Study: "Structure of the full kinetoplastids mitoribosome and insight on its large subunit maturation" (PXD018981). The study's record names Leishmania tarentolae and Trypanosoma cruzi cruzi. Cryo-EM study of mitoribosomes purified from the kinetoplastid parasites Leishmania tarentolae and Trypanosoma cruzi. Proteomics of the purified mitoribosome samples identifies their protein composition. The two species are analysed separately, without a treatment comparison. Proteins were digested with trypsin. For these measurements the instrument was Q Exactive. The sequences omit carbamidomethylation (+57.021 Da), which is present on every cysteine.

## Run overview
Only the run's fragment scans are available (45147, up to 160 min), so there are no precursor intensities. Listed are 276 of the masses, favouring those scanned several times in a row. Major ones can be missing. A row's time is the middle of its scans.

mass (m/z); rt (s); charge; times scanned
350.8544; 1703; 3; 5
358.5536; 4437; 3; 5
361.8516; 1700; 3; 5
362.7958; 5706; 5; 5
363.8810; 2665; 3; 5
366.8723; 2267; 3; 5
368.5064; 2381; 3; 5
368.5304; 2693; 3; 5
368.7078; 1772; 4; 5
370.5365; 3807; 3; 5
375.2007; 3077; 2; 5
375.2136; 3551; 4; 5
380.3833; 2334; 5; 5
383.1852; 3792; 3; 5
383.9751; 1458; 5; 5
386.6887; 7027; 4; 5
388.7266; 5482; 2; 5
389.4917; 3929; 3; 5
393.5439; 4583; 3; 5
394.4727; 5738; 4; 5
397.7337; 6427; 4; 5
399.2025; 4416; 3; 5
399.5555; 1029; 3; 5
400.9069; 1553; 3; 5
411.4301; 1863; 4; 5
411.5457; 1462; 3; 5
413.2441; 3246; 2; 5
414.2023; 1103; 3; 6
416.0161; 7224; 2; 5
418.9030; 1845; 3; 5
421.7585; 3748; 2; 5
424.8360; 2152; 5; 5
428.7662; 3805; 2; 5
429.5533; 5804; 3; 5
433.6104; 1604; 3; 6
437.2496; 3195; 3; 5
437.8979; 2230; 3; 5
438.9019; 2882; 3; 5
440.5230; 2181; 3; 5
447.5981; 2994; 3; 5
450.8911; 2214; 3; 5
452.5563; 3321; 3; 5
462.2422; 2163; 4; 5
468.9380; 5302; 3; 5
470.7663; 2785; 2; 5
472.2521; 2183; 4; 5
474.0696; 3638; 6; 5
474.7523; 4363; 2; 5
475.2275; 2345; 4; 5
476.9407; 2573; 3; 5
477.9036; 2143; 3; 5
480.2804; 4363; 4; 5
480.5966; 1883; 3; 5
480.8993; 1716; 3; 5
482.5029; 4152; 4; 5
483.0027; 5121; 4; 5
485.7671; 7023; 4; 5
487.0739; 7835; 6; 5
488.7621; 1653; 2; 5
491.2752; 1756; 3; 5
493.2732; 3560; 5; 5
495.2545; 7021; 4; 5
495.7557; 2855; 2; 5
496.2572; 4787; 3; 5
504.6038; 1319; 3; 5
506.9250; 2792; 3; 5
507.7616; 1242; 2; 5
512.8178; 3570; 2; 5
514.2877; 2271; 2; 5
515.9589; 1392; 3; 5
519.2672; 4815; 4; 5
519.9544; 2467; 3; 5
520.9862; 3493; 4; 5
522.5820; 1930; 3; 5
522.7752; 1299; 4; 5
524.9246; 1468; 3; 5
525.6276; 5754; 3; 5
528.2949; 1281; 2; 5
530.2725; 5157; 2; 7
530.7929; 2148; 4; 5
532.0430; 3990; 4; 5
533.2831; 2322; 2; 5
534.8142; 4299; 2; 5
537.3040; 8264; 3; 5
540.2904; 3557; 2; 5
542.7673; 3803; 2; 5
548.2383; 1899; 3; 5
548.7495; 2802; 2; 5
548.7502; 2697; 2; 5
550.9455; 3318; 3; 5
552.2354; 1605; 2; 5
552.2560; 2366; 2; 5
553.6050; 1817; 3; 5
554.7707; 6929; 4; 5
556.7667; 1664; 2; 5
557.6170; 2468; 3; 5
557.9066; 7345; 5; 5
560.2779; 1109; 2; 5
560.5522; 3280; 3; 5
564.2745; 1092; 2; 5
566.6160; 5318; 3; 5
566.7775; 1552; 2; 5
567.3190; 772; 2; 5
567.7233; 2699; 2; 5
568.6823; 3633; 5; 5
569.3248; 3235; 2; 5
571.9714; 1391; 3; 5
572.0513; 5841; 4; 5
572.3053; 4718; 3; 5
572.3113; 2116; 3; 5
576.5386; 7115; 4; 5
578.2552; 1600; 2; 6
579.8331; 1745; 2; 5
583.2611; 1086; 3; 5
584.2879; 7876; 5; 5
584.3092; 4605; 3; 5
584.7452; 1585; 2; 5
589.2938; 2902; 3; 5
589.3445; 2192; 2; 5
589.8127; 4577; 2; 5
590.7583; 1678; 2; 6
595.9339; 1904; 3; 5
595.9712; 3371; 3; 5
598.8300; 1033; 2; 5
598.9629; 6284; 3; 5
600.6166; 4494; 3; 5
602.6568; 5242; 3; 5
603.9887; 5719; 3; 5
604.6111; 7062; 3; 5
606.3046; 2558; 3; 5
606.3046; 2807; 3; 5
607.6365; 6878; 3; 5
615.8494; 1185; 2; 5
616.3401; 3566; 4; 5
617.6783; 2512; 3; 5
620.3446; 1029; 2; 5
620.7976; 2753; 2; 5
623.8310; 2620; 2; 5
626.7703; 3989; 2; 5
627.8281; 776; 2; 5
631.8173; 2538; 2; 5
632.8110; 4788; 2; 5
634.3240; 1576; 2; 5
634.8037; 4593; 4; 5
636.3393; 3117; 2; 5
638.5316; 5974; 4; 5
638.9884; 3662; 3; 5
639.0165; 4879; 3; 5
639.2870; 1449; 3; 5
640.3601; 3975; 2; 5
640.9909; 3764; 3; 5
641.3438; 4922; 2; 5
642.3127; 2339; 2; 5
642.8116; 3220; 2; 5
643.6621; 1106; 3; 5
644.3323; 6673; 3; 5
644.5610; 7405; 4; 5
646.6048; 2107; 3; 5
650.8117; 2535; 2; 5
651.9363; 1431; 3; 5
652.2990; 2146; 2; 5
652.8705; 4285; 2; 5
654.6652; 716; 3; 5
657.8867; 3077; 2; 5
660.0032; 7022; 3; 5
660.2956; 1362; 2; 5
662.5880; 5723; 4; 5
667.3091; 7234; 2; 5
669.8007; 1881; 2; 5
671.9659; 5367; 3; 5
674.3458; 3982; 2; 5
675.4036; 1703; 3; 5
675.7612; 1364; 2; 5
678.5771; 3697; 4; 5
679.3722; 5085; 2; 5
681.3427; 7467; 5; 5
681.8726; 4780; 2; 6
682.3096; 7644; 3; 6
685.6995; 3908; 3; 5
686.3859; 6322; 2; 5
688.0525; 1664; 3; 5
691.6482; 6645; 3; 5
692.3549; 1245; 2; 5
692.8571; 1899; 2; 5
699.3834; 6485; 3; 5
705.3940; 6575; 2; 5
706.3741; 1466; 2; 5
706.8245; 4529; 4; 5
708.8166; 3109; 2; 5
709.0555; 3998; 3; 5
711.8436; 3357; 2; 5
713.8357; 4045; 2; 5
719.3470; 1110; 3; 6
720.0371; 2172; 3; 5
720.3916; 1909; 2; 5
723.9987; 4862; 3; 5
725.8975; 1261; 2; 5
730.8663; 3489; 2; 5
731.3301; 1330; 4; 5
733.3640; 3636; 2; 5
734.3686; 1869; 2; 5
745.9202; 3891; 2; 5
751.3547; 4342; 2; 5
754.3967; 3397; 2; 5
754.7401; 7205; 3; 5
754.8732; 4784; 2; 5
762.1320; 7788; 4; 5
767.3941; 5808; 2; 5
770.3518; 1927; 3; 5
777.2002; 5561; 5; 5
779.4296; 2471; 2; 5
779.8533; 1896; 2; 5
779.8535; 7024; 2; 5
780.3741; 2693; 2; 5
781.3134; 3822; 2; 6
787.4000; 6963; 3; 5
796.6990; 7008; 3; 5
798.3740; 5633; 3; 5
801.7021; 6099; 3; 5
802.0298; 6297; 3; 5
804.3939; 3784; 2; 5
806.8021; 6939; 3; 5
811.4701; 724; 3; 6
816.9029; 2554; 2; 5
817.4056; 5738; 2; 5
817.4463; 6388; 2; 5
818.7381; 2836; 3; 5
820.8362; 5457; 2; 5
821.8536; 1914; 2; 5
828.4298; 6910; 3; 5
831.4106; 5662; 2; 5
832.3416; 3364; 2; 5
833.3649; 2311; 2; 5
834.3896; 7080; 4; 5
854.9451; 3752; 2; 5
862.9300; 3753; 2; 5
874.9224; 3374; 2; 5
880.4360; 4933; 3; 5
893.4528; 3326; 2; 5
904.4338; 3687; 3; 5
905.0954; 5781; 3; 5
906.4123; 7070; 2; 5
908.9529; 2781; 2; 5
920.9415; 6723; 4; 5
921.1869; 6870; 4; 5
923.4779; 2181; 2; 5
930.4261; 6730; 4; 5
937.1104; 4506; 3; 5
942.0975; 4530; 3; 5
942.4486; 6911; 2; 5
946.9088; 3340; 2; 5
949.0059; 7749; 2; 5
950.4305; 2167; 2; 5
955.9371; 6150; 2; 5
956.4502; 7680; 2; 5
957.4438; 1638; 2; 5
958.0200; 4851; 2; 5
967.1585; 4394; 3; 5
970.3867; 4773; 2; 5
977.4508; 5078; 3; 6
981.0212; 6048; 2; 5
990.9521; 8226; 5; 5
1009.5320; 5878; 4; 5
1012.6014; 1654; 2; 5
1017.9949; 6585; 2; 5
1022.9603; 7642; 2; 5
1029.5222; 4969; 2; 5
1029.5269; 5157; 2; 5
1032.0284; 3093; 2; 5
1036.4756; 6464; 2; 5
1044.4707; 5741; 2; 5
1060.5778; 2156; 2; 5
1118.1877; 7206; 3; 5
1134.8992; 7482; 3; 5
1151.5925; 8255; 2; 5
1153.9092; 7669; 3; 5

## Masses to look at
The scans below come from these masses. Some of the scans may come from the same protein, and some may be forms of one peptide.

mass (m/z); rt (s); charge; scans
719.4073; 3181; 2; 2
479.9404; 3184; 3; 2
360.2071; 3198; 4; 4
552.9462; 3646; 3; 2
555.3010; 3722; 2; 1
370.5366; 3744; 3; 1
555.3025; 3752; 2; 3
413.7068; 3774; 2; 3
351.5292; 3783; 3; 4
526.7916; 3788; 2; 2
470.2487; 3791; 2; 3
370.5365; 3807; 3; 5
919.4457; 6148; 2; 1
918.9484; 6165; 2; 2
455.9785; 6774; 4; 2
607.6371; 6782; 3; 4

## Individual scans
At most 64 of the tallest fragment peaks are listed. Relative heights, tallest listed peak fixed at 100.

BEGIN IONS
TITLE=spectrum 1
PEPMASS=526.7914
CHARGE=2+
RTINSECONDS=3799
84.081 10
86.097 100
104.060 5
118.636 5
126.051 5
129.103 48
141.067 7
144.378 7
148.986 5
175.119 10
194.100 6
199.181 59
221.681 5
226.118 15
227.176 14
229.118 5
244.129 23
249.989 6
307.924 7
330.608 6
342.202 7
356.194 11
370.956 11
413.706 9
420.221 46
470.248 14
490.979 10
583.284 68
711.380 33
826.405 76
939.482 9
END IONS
Possible identities:
1. LLDKYGTSR, high, 99%
Annotated peaks: 86.097 -> Imm-L/I, 826.405 -> y7, 583.284 -> y5, 199.181 -> a2, 420.221 -> y4, 711.380 -> y6, 244.129 -> int DK, 470.248 -> y8 2+, 227.176 -> b2, 356.194 -> y6 2+, 84.081 -> Imm-K-NH3, 175.119 -> y1, 413.706 -> y7 2+, 939.482 -> y8, 342.202 -> b3, 229.118 -> int LD

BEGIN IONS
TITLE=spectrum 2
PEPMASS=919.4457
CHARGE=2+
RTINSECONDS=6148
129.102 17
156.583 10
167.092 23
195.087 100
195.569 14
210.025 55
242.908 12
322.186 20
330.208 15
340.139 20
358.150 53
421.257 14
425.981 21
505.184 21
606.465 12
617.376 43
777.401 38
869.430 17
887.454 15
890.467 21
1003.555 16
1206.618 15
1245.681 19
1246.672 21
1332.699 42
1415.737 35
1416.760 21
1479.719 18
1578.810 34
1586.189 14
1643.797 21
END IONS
Possible identities:
1. GHYM[Oxidation]SGGQLLCPVVFR at M+1, high, 99%
Annotated peaks: 195.087 -> b2, 358.150 -> b3, 617.376 -> y5, 1332.699 -> y12, 777.401 -> y6, 1415.737 -> y13-CH4SO, 1578.810 -> y14-CH4SO, 167.092 -> a2, 505.184 -> b4, 322.186 -> y2, 340.139 -> b3-H2O, 1245.681 -> y11, 1479.719 -> y13, 421.257 -> y3

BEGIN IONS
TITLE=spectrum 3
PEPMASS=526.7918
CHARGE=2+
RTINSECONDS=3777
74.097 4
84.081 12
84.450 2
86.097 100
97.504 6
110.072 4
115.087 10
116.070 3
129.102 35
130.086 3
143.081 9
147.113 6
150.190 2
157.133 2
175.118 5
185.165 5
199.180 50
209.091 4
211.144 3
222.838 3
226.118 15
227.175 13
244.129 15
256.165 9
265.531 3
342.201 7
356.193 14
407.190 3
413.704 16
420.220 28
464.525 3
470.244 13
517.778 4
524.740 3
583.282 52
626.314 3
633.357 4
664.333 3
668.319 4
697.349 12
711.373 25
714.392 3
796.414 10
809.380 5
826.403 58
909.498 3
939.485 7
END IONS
Same precursor as scan 1 and at about the same time. Recurring here: scan 1's y4, y5, y6, y6 2+, y7, y7 2+, y8 and y8 2+.
Possible identities:
1. LLDKYGTSR, high, 99%
Annotated peaks: 86.097 -> Imm-L/I, 826.403 -> y7, 583.282 -> y5, 199.180 -> a2, 420.220 -> y4, 711.373 -> y6, 413.704 -> y7 2+, 244.129 -> int DK, 356.193 -> y6 2+, 227.175 -> b2, 470.244 -> y8 2+, 84.081 -> Imm-K-NH3, 939.485 -> y8, 342.201 -> b3, 809.380 -> y7-NH3, 175.118 -> y1, 633.357 -> b5, 517.778 -> parent-H2O 2+, 407.190 -> int DKY

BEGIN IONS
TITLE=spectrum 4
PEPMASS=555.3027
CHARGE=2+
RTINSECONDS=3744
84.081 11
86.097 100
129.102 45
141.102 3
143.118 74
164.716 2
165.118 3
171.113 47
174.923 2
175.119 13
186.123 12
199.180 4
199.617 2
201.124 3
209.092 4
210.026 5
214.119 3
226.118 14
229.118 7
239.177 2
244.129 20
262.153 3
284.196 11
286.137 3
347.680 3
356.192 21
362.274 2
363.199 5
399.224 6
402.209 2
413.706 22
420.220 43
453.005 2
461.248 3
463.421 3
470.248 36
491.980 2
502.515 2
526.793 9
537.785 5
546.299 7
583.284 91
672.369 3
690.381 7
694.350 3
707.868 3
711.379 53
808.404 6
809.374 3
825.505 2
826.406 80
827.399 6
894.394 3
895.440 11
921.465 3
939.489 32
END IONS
Against scan 3, this peptide measures about 57.02 Da heavier. Shared peaks include scan 3's y4, y5, y6, y6 2+, y7, y7 2+, y8 and y8 2+. Moved by the same mass: that scan's b2 to 284.196 (b3 here), b3 to 399.224 (b4 here), b5 to 690.381 (b6 here).
Possible identities:
1. GLLDKYGTSR, high, 99%
Annotated peaks: 86.097 -> Imm-L/I, 583.284 -> y5, 826.406 -> y7, 143.118 -> a2, 711.379 -> y6, 171.113 -> b2, 420.220 -> y4, 470.248 -> y8 2+, 939.489 -> y8, 413.706 -> y7 2+, 356.192 -> y6 2+, 244.129 -> int DK, 175.119 -> y1, 284.196 -> b3, 84.081 -> Imm-K-NH3, 526.793 -> y9 2+, 546.299 -> parent-H2O 2+, 229.118 -> int LD, 690.381 -> b6, 399.224 -> b4, 363.199 -> y3, 809.374 -> y7-NH3, 461.248 -> y8-H2O 2+, 347.680 -> y6-NH3 2+, 262.153 -> y2, 672.369 -> b6-H2O, 201.124 -> int LD-CO, 694.350 -> y6-NH3, 402.209 -> y4-H2O

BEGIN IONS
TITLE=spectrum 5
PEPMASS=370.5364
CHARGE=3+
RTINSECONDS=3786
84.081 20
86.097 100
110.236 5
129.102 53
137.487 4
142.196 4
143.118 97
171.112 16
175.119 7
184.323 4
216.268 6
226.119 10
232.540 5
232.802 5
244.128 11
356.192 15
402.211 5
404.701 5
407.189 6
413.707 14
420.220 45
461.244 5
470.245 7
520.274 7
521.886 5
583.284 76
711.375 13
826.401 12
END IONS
Same neutral mass as scan 4, in a different charge state. Shared peaks include that scan's y1, y4, y5, y6, y6 2+, y7, y7 2+ and y8 2+.
Possible identities:
1. GLLDKYGTSR, high, 99%
Annotated peaks: 86.097 -> Imm-L/I, 143.118 -> a2, 583.284 -> y5, 420.220 -> y4, 84.081 -> Imm-K-NH3, 171.112 -> b2, 356.192 -> y6 2+, 413.707 -> y7 2+, 711.375 -> y6, 826.401 -> y7, 244.128 -> int DK, 470.245 -> y8 2+, 175.119 -> y1, 520.274 -> int LDKY, 407.189 -> int DKY, 402.211 -> y4-H2O, 461.244 -> y8-H2O 2+, 404.701 -> y7-H2O 2+

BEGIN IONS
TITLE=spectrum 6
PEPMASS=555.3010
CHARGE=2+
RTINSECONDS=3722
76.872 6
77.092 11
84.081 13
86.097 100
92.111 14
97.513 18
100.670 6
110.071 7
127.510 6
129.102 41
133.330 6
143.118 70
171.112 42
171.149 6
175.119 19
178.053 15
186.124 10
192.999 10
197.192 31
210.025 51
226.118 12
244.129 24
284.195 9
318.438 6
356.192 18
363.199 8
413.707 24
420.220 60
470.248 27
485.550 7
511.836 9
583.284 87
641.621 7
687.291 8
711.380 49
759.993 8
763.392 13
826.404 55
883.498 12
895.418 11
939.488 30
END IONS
The same neutral mass as scan 5, at another charge. Shared peaks include scan 5's y1, y4, y5, y6, y6 2+, y7, y7 2+ and y8 2+.
Possible identities:
1. GLLDKYGTSR, high, 99%
Annotated peaks: 86.097 -> Imm-L/I, 583.284 -> y5, 143.118 -> a2, 420.220 -> y4, 826.404 -> y7, 711.380 -> y6, 171.112 -> b2, 939.488 -> y8, 470.248 -> y8 2+, 413.707 -> y7 2+, 244.129 -> int DK, 175.119 -> y1, 356.192 -> y6 2+, 84.081 -> Imm-K-NH3, 284.195 -> b3, 363.199 -> y3

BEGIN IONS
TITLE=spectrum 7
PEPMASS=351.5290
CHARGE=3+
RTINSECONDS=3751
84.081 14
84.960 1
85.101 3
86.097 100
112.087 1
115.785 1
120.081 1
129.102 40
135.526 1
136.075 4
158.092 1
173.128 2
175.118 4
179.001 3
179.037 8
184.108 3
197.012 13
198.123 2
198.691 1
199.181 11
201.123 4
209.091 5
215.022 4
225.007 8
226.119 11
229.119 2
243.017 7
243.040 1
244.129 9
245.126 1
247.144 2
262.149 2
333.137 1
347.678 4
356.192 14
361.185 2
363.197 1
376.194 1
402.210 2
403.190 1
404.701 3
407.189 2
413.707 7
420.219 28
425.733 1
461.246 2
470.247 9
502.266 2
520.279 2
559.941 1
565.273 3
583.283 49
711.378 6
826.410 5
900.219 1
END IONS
Same neutral mass as scan 1, in a different charge state. Recurring here: that scan's y1, y4, y5, y6, y6 2+, y7, y7 2+ and y8 2+.
Possible identities:
1. LLDKYGTSR, high, 99%
Annotated peaks: 86.097 -> Imm-L/I, 583.283 -> y5, 420.219 -> y4, 356.192 -> y6 2+, 84.081 -> Imm-K-NH3, 199.181 -> a2, 244.129 -> int DK, 470.247 -> y8 2+, 413.707 -> y7 2+, 711.378 -> y6, 826.410 -> y7, 175.118 -> y1, 201.123 -> int LD-CO, 347.678 -> y6-NH3 2+, 136.075 -> Imm-Y, 404.701 -> y7-H2O 2+, 565.273 -> y5-H2O, 461.246 -> y8-H2O 2+, 407.189 -> int DKY, 229.119 -> int LD, 262.149 -> y2, 402.210 -> y4-H2O, 520.279 -> int LDKY, 112.087 -> Imm-R-NH3, 363.197 -> y3, 403.190 -> y4-NH3, 245.126 -> y2-NH3, 158.092 -> y1-NH3

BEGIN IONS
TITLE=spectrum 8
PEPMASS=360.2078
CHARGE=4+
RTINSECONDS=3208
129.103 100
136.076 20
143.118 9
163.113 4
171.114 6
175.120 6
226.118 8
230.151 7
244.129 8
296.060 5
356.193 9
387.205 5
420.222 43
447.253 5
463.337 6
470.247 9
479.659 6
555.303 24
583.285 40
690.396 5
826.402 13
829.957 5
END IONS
Against scan 4, this peptide measures about 328.21 Da heavier. Recurring here: that scan's y1, y4, y5, y6 2+, y7 and y8 2+.
Possible identities:
1. VTKGLLDKYGTSR, high, 99%
Annotated peaks: 420.222 -> y4, 583.285 -> y5, 555.303 -> y10 2+, 136.076 -> Imm-Y, 826.402 -> y7, 143.118 -> int GL-CO, 470.247 -> y8 2+, 356.193 -> y6 2+, 244.129 -> int DK, 230.151 -> int TK, 171.114 -> int GL, 175.120 -> y1

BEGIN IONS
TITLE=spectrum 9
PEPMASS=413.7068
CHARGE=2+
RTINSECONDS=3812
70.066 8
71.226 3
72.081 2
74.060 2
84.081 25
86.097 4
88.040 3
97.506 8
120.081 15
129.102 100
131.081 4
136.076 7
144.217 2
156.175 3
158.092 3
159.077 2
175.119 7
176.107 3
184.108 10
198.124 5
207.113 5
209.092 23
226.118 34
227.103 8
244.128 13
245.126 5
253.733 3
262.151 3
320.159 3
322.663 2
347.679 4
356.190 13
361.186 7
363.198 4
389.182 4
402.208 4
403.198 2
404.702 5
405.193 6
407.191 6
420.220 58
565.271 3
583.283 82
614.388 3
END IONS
Against scan 7, this peptide measures about 226.17 Da lighter. Recurring here: that scan's y1, y2, y3, y4, y5 and y6 2+.
Possible identities:
1. DKYGTSR, high, 99%
Annotated peaks: 583.283 -> y5, 420.220 -> y4, 226.118 -> b2-H2O, 84.081 -> Imm-K-NH3, 244.128 -> b2, 356.190 -> y6 2+, 227.103 -> b2-NH3, 175.119 -> y1, 136.076 -> Imm-Y, 407.191 -> b3, 405.193 -> parent-NH3 2+, 404.702 -> parent-H2O 2+, 245.126 -> y2-NH3, 131.081 -> int GT-CO, 363.198 -> y3, 389.182 -> b3-H2O, 347.679 -> y6-NH3 2+, 402.208 -> y4-H2O, 262.151 -> y2, 88.040 -> a1, 158.092 -> y1-NH3, 74.060 -> Imm-T, 159.077 -> int GT

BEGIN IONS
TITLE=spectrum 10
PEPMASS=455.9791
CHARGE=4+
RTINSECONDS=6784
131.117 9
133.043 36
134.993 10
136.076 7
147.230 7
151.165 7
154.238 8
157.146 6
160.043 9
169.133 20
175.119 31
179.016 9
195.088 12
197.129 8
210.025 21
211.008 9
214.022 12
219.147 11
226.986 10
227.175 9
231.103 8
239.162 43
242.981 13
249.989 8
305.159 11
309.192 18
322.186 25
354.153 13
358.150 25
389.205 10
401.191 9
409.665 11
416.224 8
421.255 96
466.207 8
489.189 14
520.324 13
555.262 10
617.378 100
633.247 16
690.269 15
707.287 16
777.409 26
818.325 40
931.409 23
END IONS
Possible identities:
1. GHYMSGGQLLCPVVFR, high, 99%
Annotated peaks: 617.378 -> y5, 421.255 -> y3, 818.325 -> b8, 133.043 -> Imm-C(cam), 175.119 -> y1, 777.409 -> y6, 358.150 -> b3, 322.186 -> y2, 931.409 -> b9, 169.133 -> int PV-CO, 309.192 -> y5 2+, 633.247 -> b6, 690.269 -> b7, 489.189 -> b4, 520.324 -> y4, 195.088 -> b2, 305.159 -> y2-NH3, 409.665 -> b8 2+, 389.205 -> y6 2+, 227.175 -> int LL, 466.207 -> b9 2+, 197.129 -> int PV, 136.076 -> Imm-Y

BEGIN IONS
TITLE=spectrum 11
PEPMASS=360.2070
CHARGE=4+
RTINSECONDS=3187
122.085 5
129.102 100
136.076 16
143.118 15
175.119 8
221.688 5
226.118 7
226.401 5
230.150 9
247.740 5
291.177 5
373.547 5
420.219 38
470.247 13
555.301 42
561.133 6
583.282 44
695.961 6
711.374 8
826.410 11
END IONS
Same precursor as scan 8 and at about the same time. Shared peaks include that scan's y1, y4, y5, y7, y8 2+ and y10 2+.
Possible identities:
1. VTKGLLDKYGTSR, high, 99%
Annotated peaks: 583.282 -> y5, 555.301 -> y10 2+, 420.219 -> y4, 136.076 -> Imm-Y, 470.247 -> y8 2+, 826.410 -> y7, 230.150 -> int TK, 711.374 -> y6, 175.119 -> y1

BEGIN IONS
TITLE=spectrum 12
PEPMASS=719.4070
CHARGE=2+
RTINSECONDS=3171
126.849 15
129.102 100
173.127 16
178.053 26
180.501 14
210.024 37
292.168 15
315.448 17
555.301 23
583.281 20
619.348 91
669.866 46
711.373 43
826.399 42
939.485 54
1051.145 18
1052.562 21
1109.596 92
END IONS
The same neutral mass as scan 11, at another charge and at about the same time. The peaks in common include that scan's y5, y6, y7 and y10 2+.
Possible identities:
1. VTKGLLDKYGTSR, high, 99%
Annotated peaks: 1109.596 -> y10, 619.348 -> y11 2+, 939.485 -> y8, 669.866 -> y12 2+, 711.373 -> y6, 826.399 -> y7, 555.301 -> y10 2+, 1052.562 -> y9, 583.281 -> y5, 173.127 -> a2

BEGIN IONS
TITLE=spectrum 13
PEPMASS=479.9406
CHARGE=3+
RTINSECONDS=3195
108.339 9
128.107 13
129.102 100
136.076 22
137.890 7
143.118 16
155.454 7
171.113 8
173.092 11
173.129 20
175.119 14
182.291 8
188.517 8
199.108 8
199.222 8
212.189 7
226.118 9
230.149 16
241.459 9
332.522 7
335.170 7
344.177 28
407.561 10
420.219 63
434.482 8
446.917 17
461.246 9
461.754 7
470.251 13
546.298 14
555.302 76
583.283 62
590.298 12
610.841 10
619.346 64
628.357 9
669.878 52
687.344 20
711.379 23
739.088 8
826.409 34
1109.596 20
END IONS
Same neutral mass as scan 12, at another charge and at about the same time. Shared peaks include scan 12's y5, y6, y7, y10, y10 2+, y11 2+ and y12 2+.
Possible identities:
1. VTKGLLDKYGTSR, high, 99%
Annotated peaks: 555.302 -> y10 2+, 619.346 -> y11 2+, 420.219 -> y4, 583.283 -> y5, 669.878 -> y12 2+, 826.409 -> y7, 711.379 -> y6, 136.076 -> Imm-Y, 173.129 -> a2, 1109.596 -> y10, 446.917 -> y12 3+, 230.149 -> int TK, 143.118 -> int GL-CO, 175.119 -> y1, 546.298 -> y10-H2O 2+, 470.251 -> y8 2+, 610.841 -> y11-NH3 2+, 461.246 -> y8-H2O 2+, 171.113 -> int GL

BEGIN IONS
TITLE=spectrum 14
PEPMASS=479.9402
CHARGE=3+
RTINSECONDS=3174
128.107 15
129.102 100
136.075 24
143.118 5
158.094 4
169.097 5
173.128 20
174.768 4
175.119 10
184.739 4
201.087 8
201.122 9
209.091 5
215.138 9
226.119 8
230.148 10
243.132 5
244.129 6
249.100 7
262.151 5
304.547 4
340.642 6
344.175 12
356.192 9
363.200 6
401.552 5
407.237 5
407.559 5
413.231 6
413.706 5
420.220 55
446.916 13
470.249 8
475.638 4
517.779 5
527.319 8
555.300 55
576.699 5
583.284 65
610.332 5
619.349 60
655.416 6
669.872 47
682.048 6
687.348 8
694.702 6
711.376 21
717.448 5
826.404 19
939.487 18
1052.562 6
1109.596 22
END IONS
The same neutral mass as scan 11, in a different charge state and at about the same time. The peaks in common include scan 11's y1, y4, y5, y6, y7, y8 2+ and y10 2+.
Possible identities:
1. VTKGLLDKYGTSR, high, 99%
Annotated peaks: 583.284 -> y5, 619.349 -> y11 2+, 420.220 -> y4, 555.300 -> y10 2+, 669.872 -> y12 2+, 136.075 -> Imm-Y, 1109.596 -> y10, 711.376 -> y6, 173.128 -> a2, 826.404 -> y7, 939.487 -> y8, 446.916 -> y12 3+, 230.148 -> int TK, 175.119 -> y1, 356.192 -> y6 2+, 201.122 -> b2, 470.249 -> y8 2+, 413.231 -> y11 3+, 363.200 -> y3, 244.129 -> int DK, 1052.562 -> y9, 413.706 -> y7 2+, 262.151 -> y2, 517.779 -> y9-H2O 2+, 158.094 -> y1-NH3

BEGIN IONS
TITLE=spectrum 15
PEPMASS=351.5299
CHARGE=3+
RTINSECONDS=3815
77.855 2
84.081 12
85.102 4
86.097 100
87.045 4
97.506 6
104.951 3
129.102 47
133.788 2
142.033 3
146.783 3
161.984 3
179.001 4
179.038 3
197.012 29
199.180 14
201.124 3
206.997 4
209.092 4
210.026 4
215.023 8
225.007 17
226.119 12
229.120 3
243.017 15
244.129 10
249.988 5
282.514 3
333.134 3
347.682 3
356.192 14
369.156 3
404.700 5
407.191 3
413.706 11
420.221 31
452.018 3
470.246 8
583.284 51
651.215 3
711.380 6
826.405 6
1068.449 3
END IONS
The same neutral mass as scan 1, in a different charge state and at about the same time. The peaks in common include that scan's y4, y5, y6, y6 2+, y7, y7 2+ and y8 2+.
Possible identities:
1. LLDKYGTSR, high, 99%
Annotated peaks: 86.097 -> Imm-L/I, 583.284 -> y5, 420.221 -> y4, 199.180 -> a2, 356.192 -> y6 2+, 84.081 -> Imm-K-NH3, 413.706 -> y7 2+, 244.129 -> int DK, 470.246 -> y8 2+, 711.380 -> y6, 826.405 -> y7, 404.700 -> y7-H2O 2+, 347.682 -> y6-NH3 2+, 201.124 -> int LD-CO, 407.191 -> int DKY, 229.120 -> int LD

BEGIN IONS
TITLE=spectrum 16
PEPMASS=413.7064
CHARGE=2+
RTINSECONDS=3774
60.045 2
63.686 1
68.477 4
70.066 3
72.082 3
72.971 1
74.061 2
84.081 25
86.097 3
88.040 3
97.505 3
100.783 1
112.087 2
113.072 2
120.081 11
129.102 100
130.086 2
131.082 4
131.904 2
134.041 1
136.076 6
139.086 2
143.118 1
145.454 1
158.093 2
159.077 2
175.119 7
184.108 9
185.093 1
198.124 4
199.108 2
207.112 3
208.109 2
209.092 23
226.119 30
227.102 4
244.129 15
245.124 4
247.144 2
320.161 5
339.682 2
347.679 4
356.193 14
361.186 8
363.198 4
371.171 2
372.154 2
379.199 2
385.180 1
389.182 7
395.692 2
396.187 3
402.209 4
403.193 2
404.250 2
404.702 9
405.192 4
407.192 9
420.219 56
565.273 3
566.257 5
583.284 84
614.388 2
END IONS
Same precursor as scan 9. Shared peaks include scan 9's b2, b3, y1, y3, y4, y5 and y6 2+.
Possible identities:
1. DKYGTSR, high, 99%
Annotated peaks: 583.284 -> y5, 420.219 -> y4, 226.119 -> b2-H2O, 84.081 -> Imm-K-NH3, 244.129 -> b2, 356.193 -> y6 2+, 407.192 -> b3, 404.702 -> parent-H2O 2+, 389.182 -> b3-H2O, 175.119 -> y1, 136.076 -> Imm-Y, 566.257 -> y5-NH3, 405.192 -> parent-NH3 2+, 245.124 -> y2-NH3, 363.198 -> y3, 131.082 -> int GT-CO, 402.209 -> y4-H2O, 347.679 -> y6-NH3 2+, 227.102 -> b2-NH3, 565.273 -> y5-H2O, 88.040 -> a1, 158.093 -> y1-NH3, 112.087 -> Imm-R-NH3, 403.193 -> y4-NH3, 159.077 -> int GT, 60.045 -> Imm-S, 379.199 -> a3, 74.061 -> Imm-T

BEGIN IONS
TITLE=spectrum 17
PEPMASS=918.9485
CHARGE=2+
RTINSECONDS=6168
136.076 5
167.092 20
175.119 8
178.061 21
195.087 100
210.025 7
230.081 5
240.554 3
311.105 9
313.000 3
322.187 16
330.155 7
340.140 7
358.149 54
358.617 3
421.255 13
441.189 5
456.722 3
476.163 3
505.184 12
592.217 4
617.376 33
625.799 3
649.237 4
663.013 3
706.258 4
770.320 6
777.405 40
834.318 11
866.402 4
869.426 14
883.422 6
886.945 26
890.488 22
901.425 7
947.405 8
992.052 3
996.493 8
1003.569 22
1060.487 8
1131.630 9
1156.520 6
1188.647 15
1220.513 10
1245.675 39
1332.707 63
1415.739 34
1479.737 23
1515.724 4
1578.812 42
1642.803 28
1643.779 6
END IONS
Compared with scan 10, this peptide measures about 16.00 Da heavier. Shared peaks include that scan's b2, b3, y1, y2, y3, y5 and y6. Shifted by that mass: scan 10's b4 to 505.184, b6 to 649.237, b7 to 706.258, b8 to 834.318, b9 to 947.405.
Possible identities:
1. GHYM[Oxidation]SGGQLLCPVVFR, high, 99%
Annotated peaks: 195.087 -> b2, 1332.707 -> y12, 358.149 -> b3, 1578.812 -> y14-CH4SO, 777.405 -> y6, 1245.675 -> y11, 1415.739 -> y13-CH4SO, 617.376 -> y5, 1642.803 -> y14, 886.945 -> parent-CH4SO 2+, 1479.737 -> y13, 1003.569 -> y8, 890.488 -> y7, 167.092 -> a2, 322.187 -> y2, 1188.647 -> y10, 421.255 -> y3, 505.184 -> b4, 834.318 -> b8, 1220.513 -> b11, 1131.630 -> y9, 311.105 -> int YM[Oxidation], 175.119 -> y1, 947.405 -> b9, 1060.487 -> b10, 996.493 -> b10-CH4SO, 340.140 -> b3-H2O, 330.155 -> a3, 1156.520 -> b11-CH4SO, 770.320 -> b8-CH4SO, 136.076 -> Imm-Y, 441.189 -> b4-CH4SO, 592.217 -> b5, 649.237 -> b6, 706.258 -> b7

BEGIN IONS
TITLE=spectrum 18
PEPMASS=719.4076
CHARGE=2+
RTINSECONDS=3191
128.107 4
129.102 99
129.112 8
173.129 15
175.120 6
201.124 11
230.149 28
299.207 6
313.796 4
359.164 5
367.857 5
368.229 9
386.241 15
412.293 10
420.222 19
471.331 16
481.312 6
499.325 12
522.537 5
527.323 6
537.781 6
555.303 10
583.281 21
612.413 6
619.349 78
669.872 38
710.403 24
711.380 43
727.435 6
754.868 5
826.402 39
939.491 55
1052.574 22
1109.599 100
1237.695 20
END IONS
The same neutral mass as scan 13, at another charge and at about the same time. Recurring here: scan 13's y4, y5, y6, y7, y10, y10 2+, y11 2+ and y12 2+.
Possible identities:
1. VTKGLLDKYGTSR, high, 99%
Annotated peaks: 1109.599 -> y10, 619.349 -> y11 2+, 939.491 -> y8, 711.380 -> y6, 826.402 -> y7, 669.872 -> y12 2+, 230.149 -> int TK, 710.403 -> parent-H2O 2+, 1052.574 -> y9, 583.281 -> y5, 1237.695 -> y11, 420.222 -> y4, 471.331 -> a5, 173.129 -> a2, 386.241 -> b4, 499.325 -> b5, 201.124 -> b2, 555.303 -> y10 2+, 412.293 -> int KGLL, 368.229 -> b4-H2O, 481.312 -> b5-H2O, 612.413 -> b6, 727.435 -> b7, 175.120 -> y1, 299.207 -> int KGL

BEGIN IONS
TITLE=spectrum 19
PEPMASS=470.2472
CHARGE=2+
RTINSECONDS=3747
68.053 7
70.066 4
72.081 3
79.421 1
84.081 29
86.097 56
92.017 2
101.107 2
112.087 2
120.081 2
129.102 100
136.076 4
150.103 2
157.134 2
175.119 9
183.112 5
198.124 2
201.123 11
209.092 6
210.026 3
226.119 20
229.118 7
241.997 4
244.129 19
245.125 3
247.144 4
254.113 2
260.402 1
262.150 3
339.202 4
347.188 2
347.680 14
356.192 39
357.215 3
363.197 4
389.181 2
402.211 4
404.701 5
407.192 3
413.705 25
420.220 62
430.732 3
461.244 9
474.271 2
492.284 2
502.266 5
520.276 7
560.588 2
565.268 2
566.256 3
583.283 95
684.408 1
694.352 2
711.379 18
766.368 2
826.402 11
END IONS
Compared with scan 9, the neutral mass is about 113.08 Da heavier. Shared peaks include scan 9's y1, y2, y3, y4, y5 and y6 2+. Shifted by that mass: scan 9's b2 to 357.215 (b3 here), b3 to 520.276 (b4 here).
Possible identities:
1. LDKYGTSR, high, 99%
Annotated peaks: 583.283 -> y5, 420.220 -> y4, 86.097 -> Imm-L/I, 356.192 -> y6 2+, 84.081 -> Imm-K-NH3, 413.705 -> y7 2+, 244.129 -> int DK, 711.379 -> y6, 347.680 -> y6-NH3 2+, 826.402 -> y7, 201.123 -> a2, 175.119 -> y1, 461.244 -> parent-H2O 2+, 520.276 -> b4, 229.118 -> b2, 502.266 -> b4-H2O, 404.701 -> y7-H2O 2+, 339.202 -> b3-H2O, 136.076 -> Imm-Y, 402.211 -> y4-H2O, 363.197 -> y3, 407.192 -> int DKY, 262.150 -> y2, 245.125 -> y2-NH3, 566.256 -> y5-NH3, 357.215 -> b3, 347.188 -> y6-H2O 2+, 112.087 -> Imm-R-NH3, 565.268 -> y5-H2O, 101.107 -> Imm-K, 694.352 -> y6-NH3, 492.284 -> a4

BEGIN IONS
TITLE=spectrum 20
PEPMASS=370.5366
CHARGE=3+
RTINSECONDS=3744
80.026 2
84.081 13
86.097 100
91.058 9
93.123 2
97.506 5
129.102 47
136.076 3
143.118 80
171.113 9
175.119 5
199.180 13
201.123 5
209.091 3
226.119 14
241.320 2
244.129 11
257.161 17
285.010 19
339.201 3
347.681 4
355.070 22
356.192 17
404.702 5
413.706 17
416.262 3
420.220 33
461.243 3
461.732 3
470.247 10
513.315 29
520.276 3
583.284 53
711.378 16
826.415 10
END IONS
The same neutral mass as scan 6, at another charge and at about the same time. The peaks in common include that scan's b2, y1, y4, y5, y6, y6 2+, y7 2+ and y8 2+.
Possible identities:
1. GLLDKYGTSR, high, 99%
Annotated peaks: 86.097 -> Imm-L/I, 143.118 -> a2, 583.284 -> y5, 420.220 -> y4, 356.192 -> y6 2+, 413.706 -> y7 2+, 711.378 -> y6, 84.081 -> Imm-K-NH3, 244.129 -> int DK, 470.247 -> y8 2+, 171.113 -> b2, 404.702 -> y7-H2O 2+, 175.119 -> y1, 347.681 -> y6-NH3 2+, 461.243 -> y8-H2O 2+, 520.276 -> int LDKY, 136.076 -> Imm-Y, 461.732 -> y8-NH3 2+

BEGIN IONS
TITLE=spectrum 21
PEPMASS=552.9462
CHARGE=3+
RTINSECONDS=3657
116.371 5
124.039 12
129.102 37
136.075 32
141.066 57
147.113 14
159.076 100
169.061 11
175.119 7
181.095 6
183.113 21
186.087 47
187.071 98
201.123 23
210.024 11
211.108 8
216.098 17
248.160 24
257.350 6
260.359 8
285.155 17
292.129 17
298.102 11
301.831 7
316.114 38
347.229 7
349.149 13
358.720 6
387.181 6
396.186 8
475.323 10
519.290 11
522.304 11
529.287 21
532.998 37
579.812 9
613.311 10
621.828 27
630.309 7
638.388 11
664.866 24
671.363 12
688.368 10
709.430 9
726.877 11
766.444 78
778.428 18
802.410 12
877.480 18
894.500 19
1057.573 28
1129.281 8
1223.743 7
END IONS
Possible identities:
1. GEEVGQYQGAYKVTK, high, 99%
Annotated peaks: 159.076 -> a2, 187.071 -> b2, 766.444 -> y7, 186.087 -> int GQ, 316.114 -> b3, 129.102 -> y1-H2O, 136.075 -> Imm-Y, 1057.573 -> y9, 621.828 -> y11 2+, 248.160 -> y2, 201.123 -> int VT, 183.113 -> int VT-H2O, 529.287 -> y9 2+, 894.500 -> y8, 877.480 -> y8-NH3, 292.129 -> int QY, 285.155 -> int VGQ, 147.113 -> y1, 349.149 -> int GQY, 671.363 -> y12 2+, 726.877 -> y13-H2O 2+, 298.102 -> b3-H2O, 169.061 -> b2-H2O, 638.388 -> y5, 475.323 -> y4, 613.311 -> y11-NH3 2+, 709.430 -> y6, 347.229 -> y3

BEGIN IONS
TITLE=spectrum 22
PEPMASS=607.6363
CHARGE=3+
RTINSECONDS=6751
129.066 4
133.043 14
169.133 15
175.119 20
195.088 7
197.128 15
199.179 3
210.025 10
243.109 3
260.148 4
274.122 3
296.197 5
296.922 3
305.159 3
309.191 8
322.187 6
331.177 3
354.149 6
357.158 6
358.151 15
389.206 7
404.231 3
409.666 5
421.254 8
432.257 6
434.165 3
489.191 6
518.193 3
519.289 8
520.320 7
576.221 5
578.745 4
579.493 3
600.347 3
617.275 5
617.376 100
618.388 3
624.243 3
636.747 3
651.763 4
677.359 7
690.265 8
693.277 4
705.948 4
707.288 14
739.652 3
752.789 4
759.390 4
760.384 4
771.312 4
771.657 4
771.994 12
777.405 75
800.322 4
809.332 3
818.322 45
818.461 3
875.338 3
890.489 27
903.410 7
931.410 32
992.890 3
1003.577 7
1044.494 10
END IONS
Same neutral mass as scan 10, in a different charge state. Recurring here: scan 10's y1, y2, y3, y4, y5, y5 2+, y6 and y6 2+.
Possible identities:
1. GHYMSGGQLLCPVVFR, high, 99%
Annotated peaks: 617.376 -> y5, 777.405 -> y6, 818.322 -> b8, 931.410 -> b9, 890.489 -> y7, 175.119 -> y1, 358.151 -> b3, 169.133 -> int PV-CO, 197.128 -> int PV, 133.043 -> Imm-C(cam), 1044.494 -> b10, 421.254 -> y3, 690.265 -> b7, 309.191 -> y5 2+, 520.320 -> y4, 389.206 -> y6 2+, 195.088 -> b2, 903.410 -> a9, 1003.577 -> y8, 322.187 -> y2, 489.191 -> b4, 357.158 -> int CPV, 576.221 -> b5, 296.197 -> int PVV, 409.666 -> b8 2+, 760.384 -> y6-NH3, 800.322 -> b8-H2O, 305.159 -> y2-NH3, 404.231 -> y3-NH3, 274.122 -> int LC, 600.347 -> y5-NH3, 243.109 -> int GGQ

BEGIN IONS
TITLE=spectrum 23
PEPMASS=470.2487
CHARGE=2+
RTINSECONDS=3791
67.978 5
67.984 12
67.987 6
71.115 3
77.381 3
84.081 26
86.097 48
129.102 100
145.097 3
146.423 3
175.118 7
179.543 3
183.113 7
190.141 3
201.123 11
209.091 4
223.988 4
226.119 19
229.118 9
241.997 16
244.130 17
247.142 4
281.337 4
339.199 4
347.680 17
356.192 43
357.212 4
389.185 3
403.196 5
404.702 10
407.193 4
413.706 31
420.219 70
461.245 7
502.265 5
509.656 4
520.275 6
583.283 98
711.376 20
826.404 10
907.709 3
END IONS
Same precursor as scan 19. The peaks in common include scan 19's b4, y1, y4, y5, y6, y6 2+, y7 and y7 2+.
Possible identities:
1. LDKYGTSR, high, 99%
Annotated peaks: 583.283 -> y5, 420.219 -> y4, 86.097 -> Imm-L/I, 356.192 -> y6 2+, 413.706 -> y7 2+, 84.081 -> Imm-K-NH3, 711.376 -> y6, 347.680 -> y6-NH3 2+, 244.130 -> int DK, 201.123 -> a2, 404.702 -> y7-H2O 2+, 826.404 -> y7, 229.118 -> b2, 461.245 -> parent-H2O 2+, 175.118 -> y1, 520.275 -> b4, 403.196 -> y4-NH3, 502.265 -> b4-H2O, 357.212 -> b3, 407.193 -> int DKY, 339.199 -> b3-H2O

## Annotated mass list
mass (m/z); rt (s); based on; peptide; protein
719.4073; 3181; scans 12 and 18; VTKGLLDKYGTSR; Pyruvate dehydrogenase E1 component subunit beta (A0A2V2XA32)
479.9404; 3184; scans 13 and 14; VTKGLLDKYGTSR; Pyruvate dehydrogenase E1 component subunit beta (A0A2V2XA32)
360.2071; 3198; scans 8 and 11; VTKGLLDKYGTSR; Pyruvate dehydrogenase E1 component subunit beta (A0A2V2XA32)
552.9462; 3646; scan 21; GEEVGQYQGAYKVTK; Pyruvate dehydrogenase E1 component subunit beta (A0A2V2XA32)
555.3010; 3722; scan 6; GLLDKYGTSR; Pyruvate dehydrogenase E1 component subunit beta (A0A2V2XA32)
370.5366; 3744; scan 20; GLLDKYGTSR; Pyruvate dehydrogenase E1 component subunit beta (A0A2V2XA32)
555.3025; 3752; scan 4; GLLDKYGTSR; Pyruvate dehydrogenase E1 component subunit beta (A0A2V2XA32)
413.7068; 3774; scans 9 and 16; DKYGTSR; Pyruvate dehydrogenase E1 component subunit beta (A0A2V2XA32)
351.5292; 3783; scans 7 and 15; LLDKYGTSR; Pyruvate dehydrogenase E1 component subunit beta (A0A2V2XA32)
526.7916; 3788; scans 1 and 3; LLDKYGTSR; Pyruvate dehydrogenase E1 component subunit beta (A0A2V2XA32)
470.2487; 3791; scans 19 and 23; LDKYGTSR; Pyruvate dehydrogenase E1 component subunit beta (A0A2V2XA32)
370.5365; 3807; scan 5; GLLDKYGTSR; Pyruvate dehydrogenase E1 component subunit beta (A0A2V2XA32)
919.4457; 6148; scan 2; GHYM[Oxidation]SGGQLLCPVVFR at M+1; Pyruvate dehydrogenase E1 component subunit beta (A0A2V2XA32)
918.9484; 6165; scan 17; GHYM[Oxidation]SGGQLLCPVVFR; Pyruvate dehydrogenase E1 component subunit beta (A0A2V2XA32)
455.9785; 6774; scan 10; GHYMSGGQLLCPVVFR; Pyruvate dehydrogenase E1 component subunit beta (A0A2V2XA32)
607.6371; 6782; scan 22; GHYMSGGQLLCPVVFR; Pyruvate dehydrogenase E1 component subunit beta (A0A2V2XA32)

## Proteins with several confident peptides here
- Scans 1, 2, 3, 4, 5, 6, 7, 8, 9, 10, 11, 12, 13, 14, 15, 16, 17, 18, 19, 20, 21, 22 and 23: 7 peptides of Pyruvate dehydrogenase E1 component subunit beta (C3747_20g79, A0A2V2XA32, Trypanosoma cruzi). These scans cover residues 46-70 and 119-134 of its 347 residues.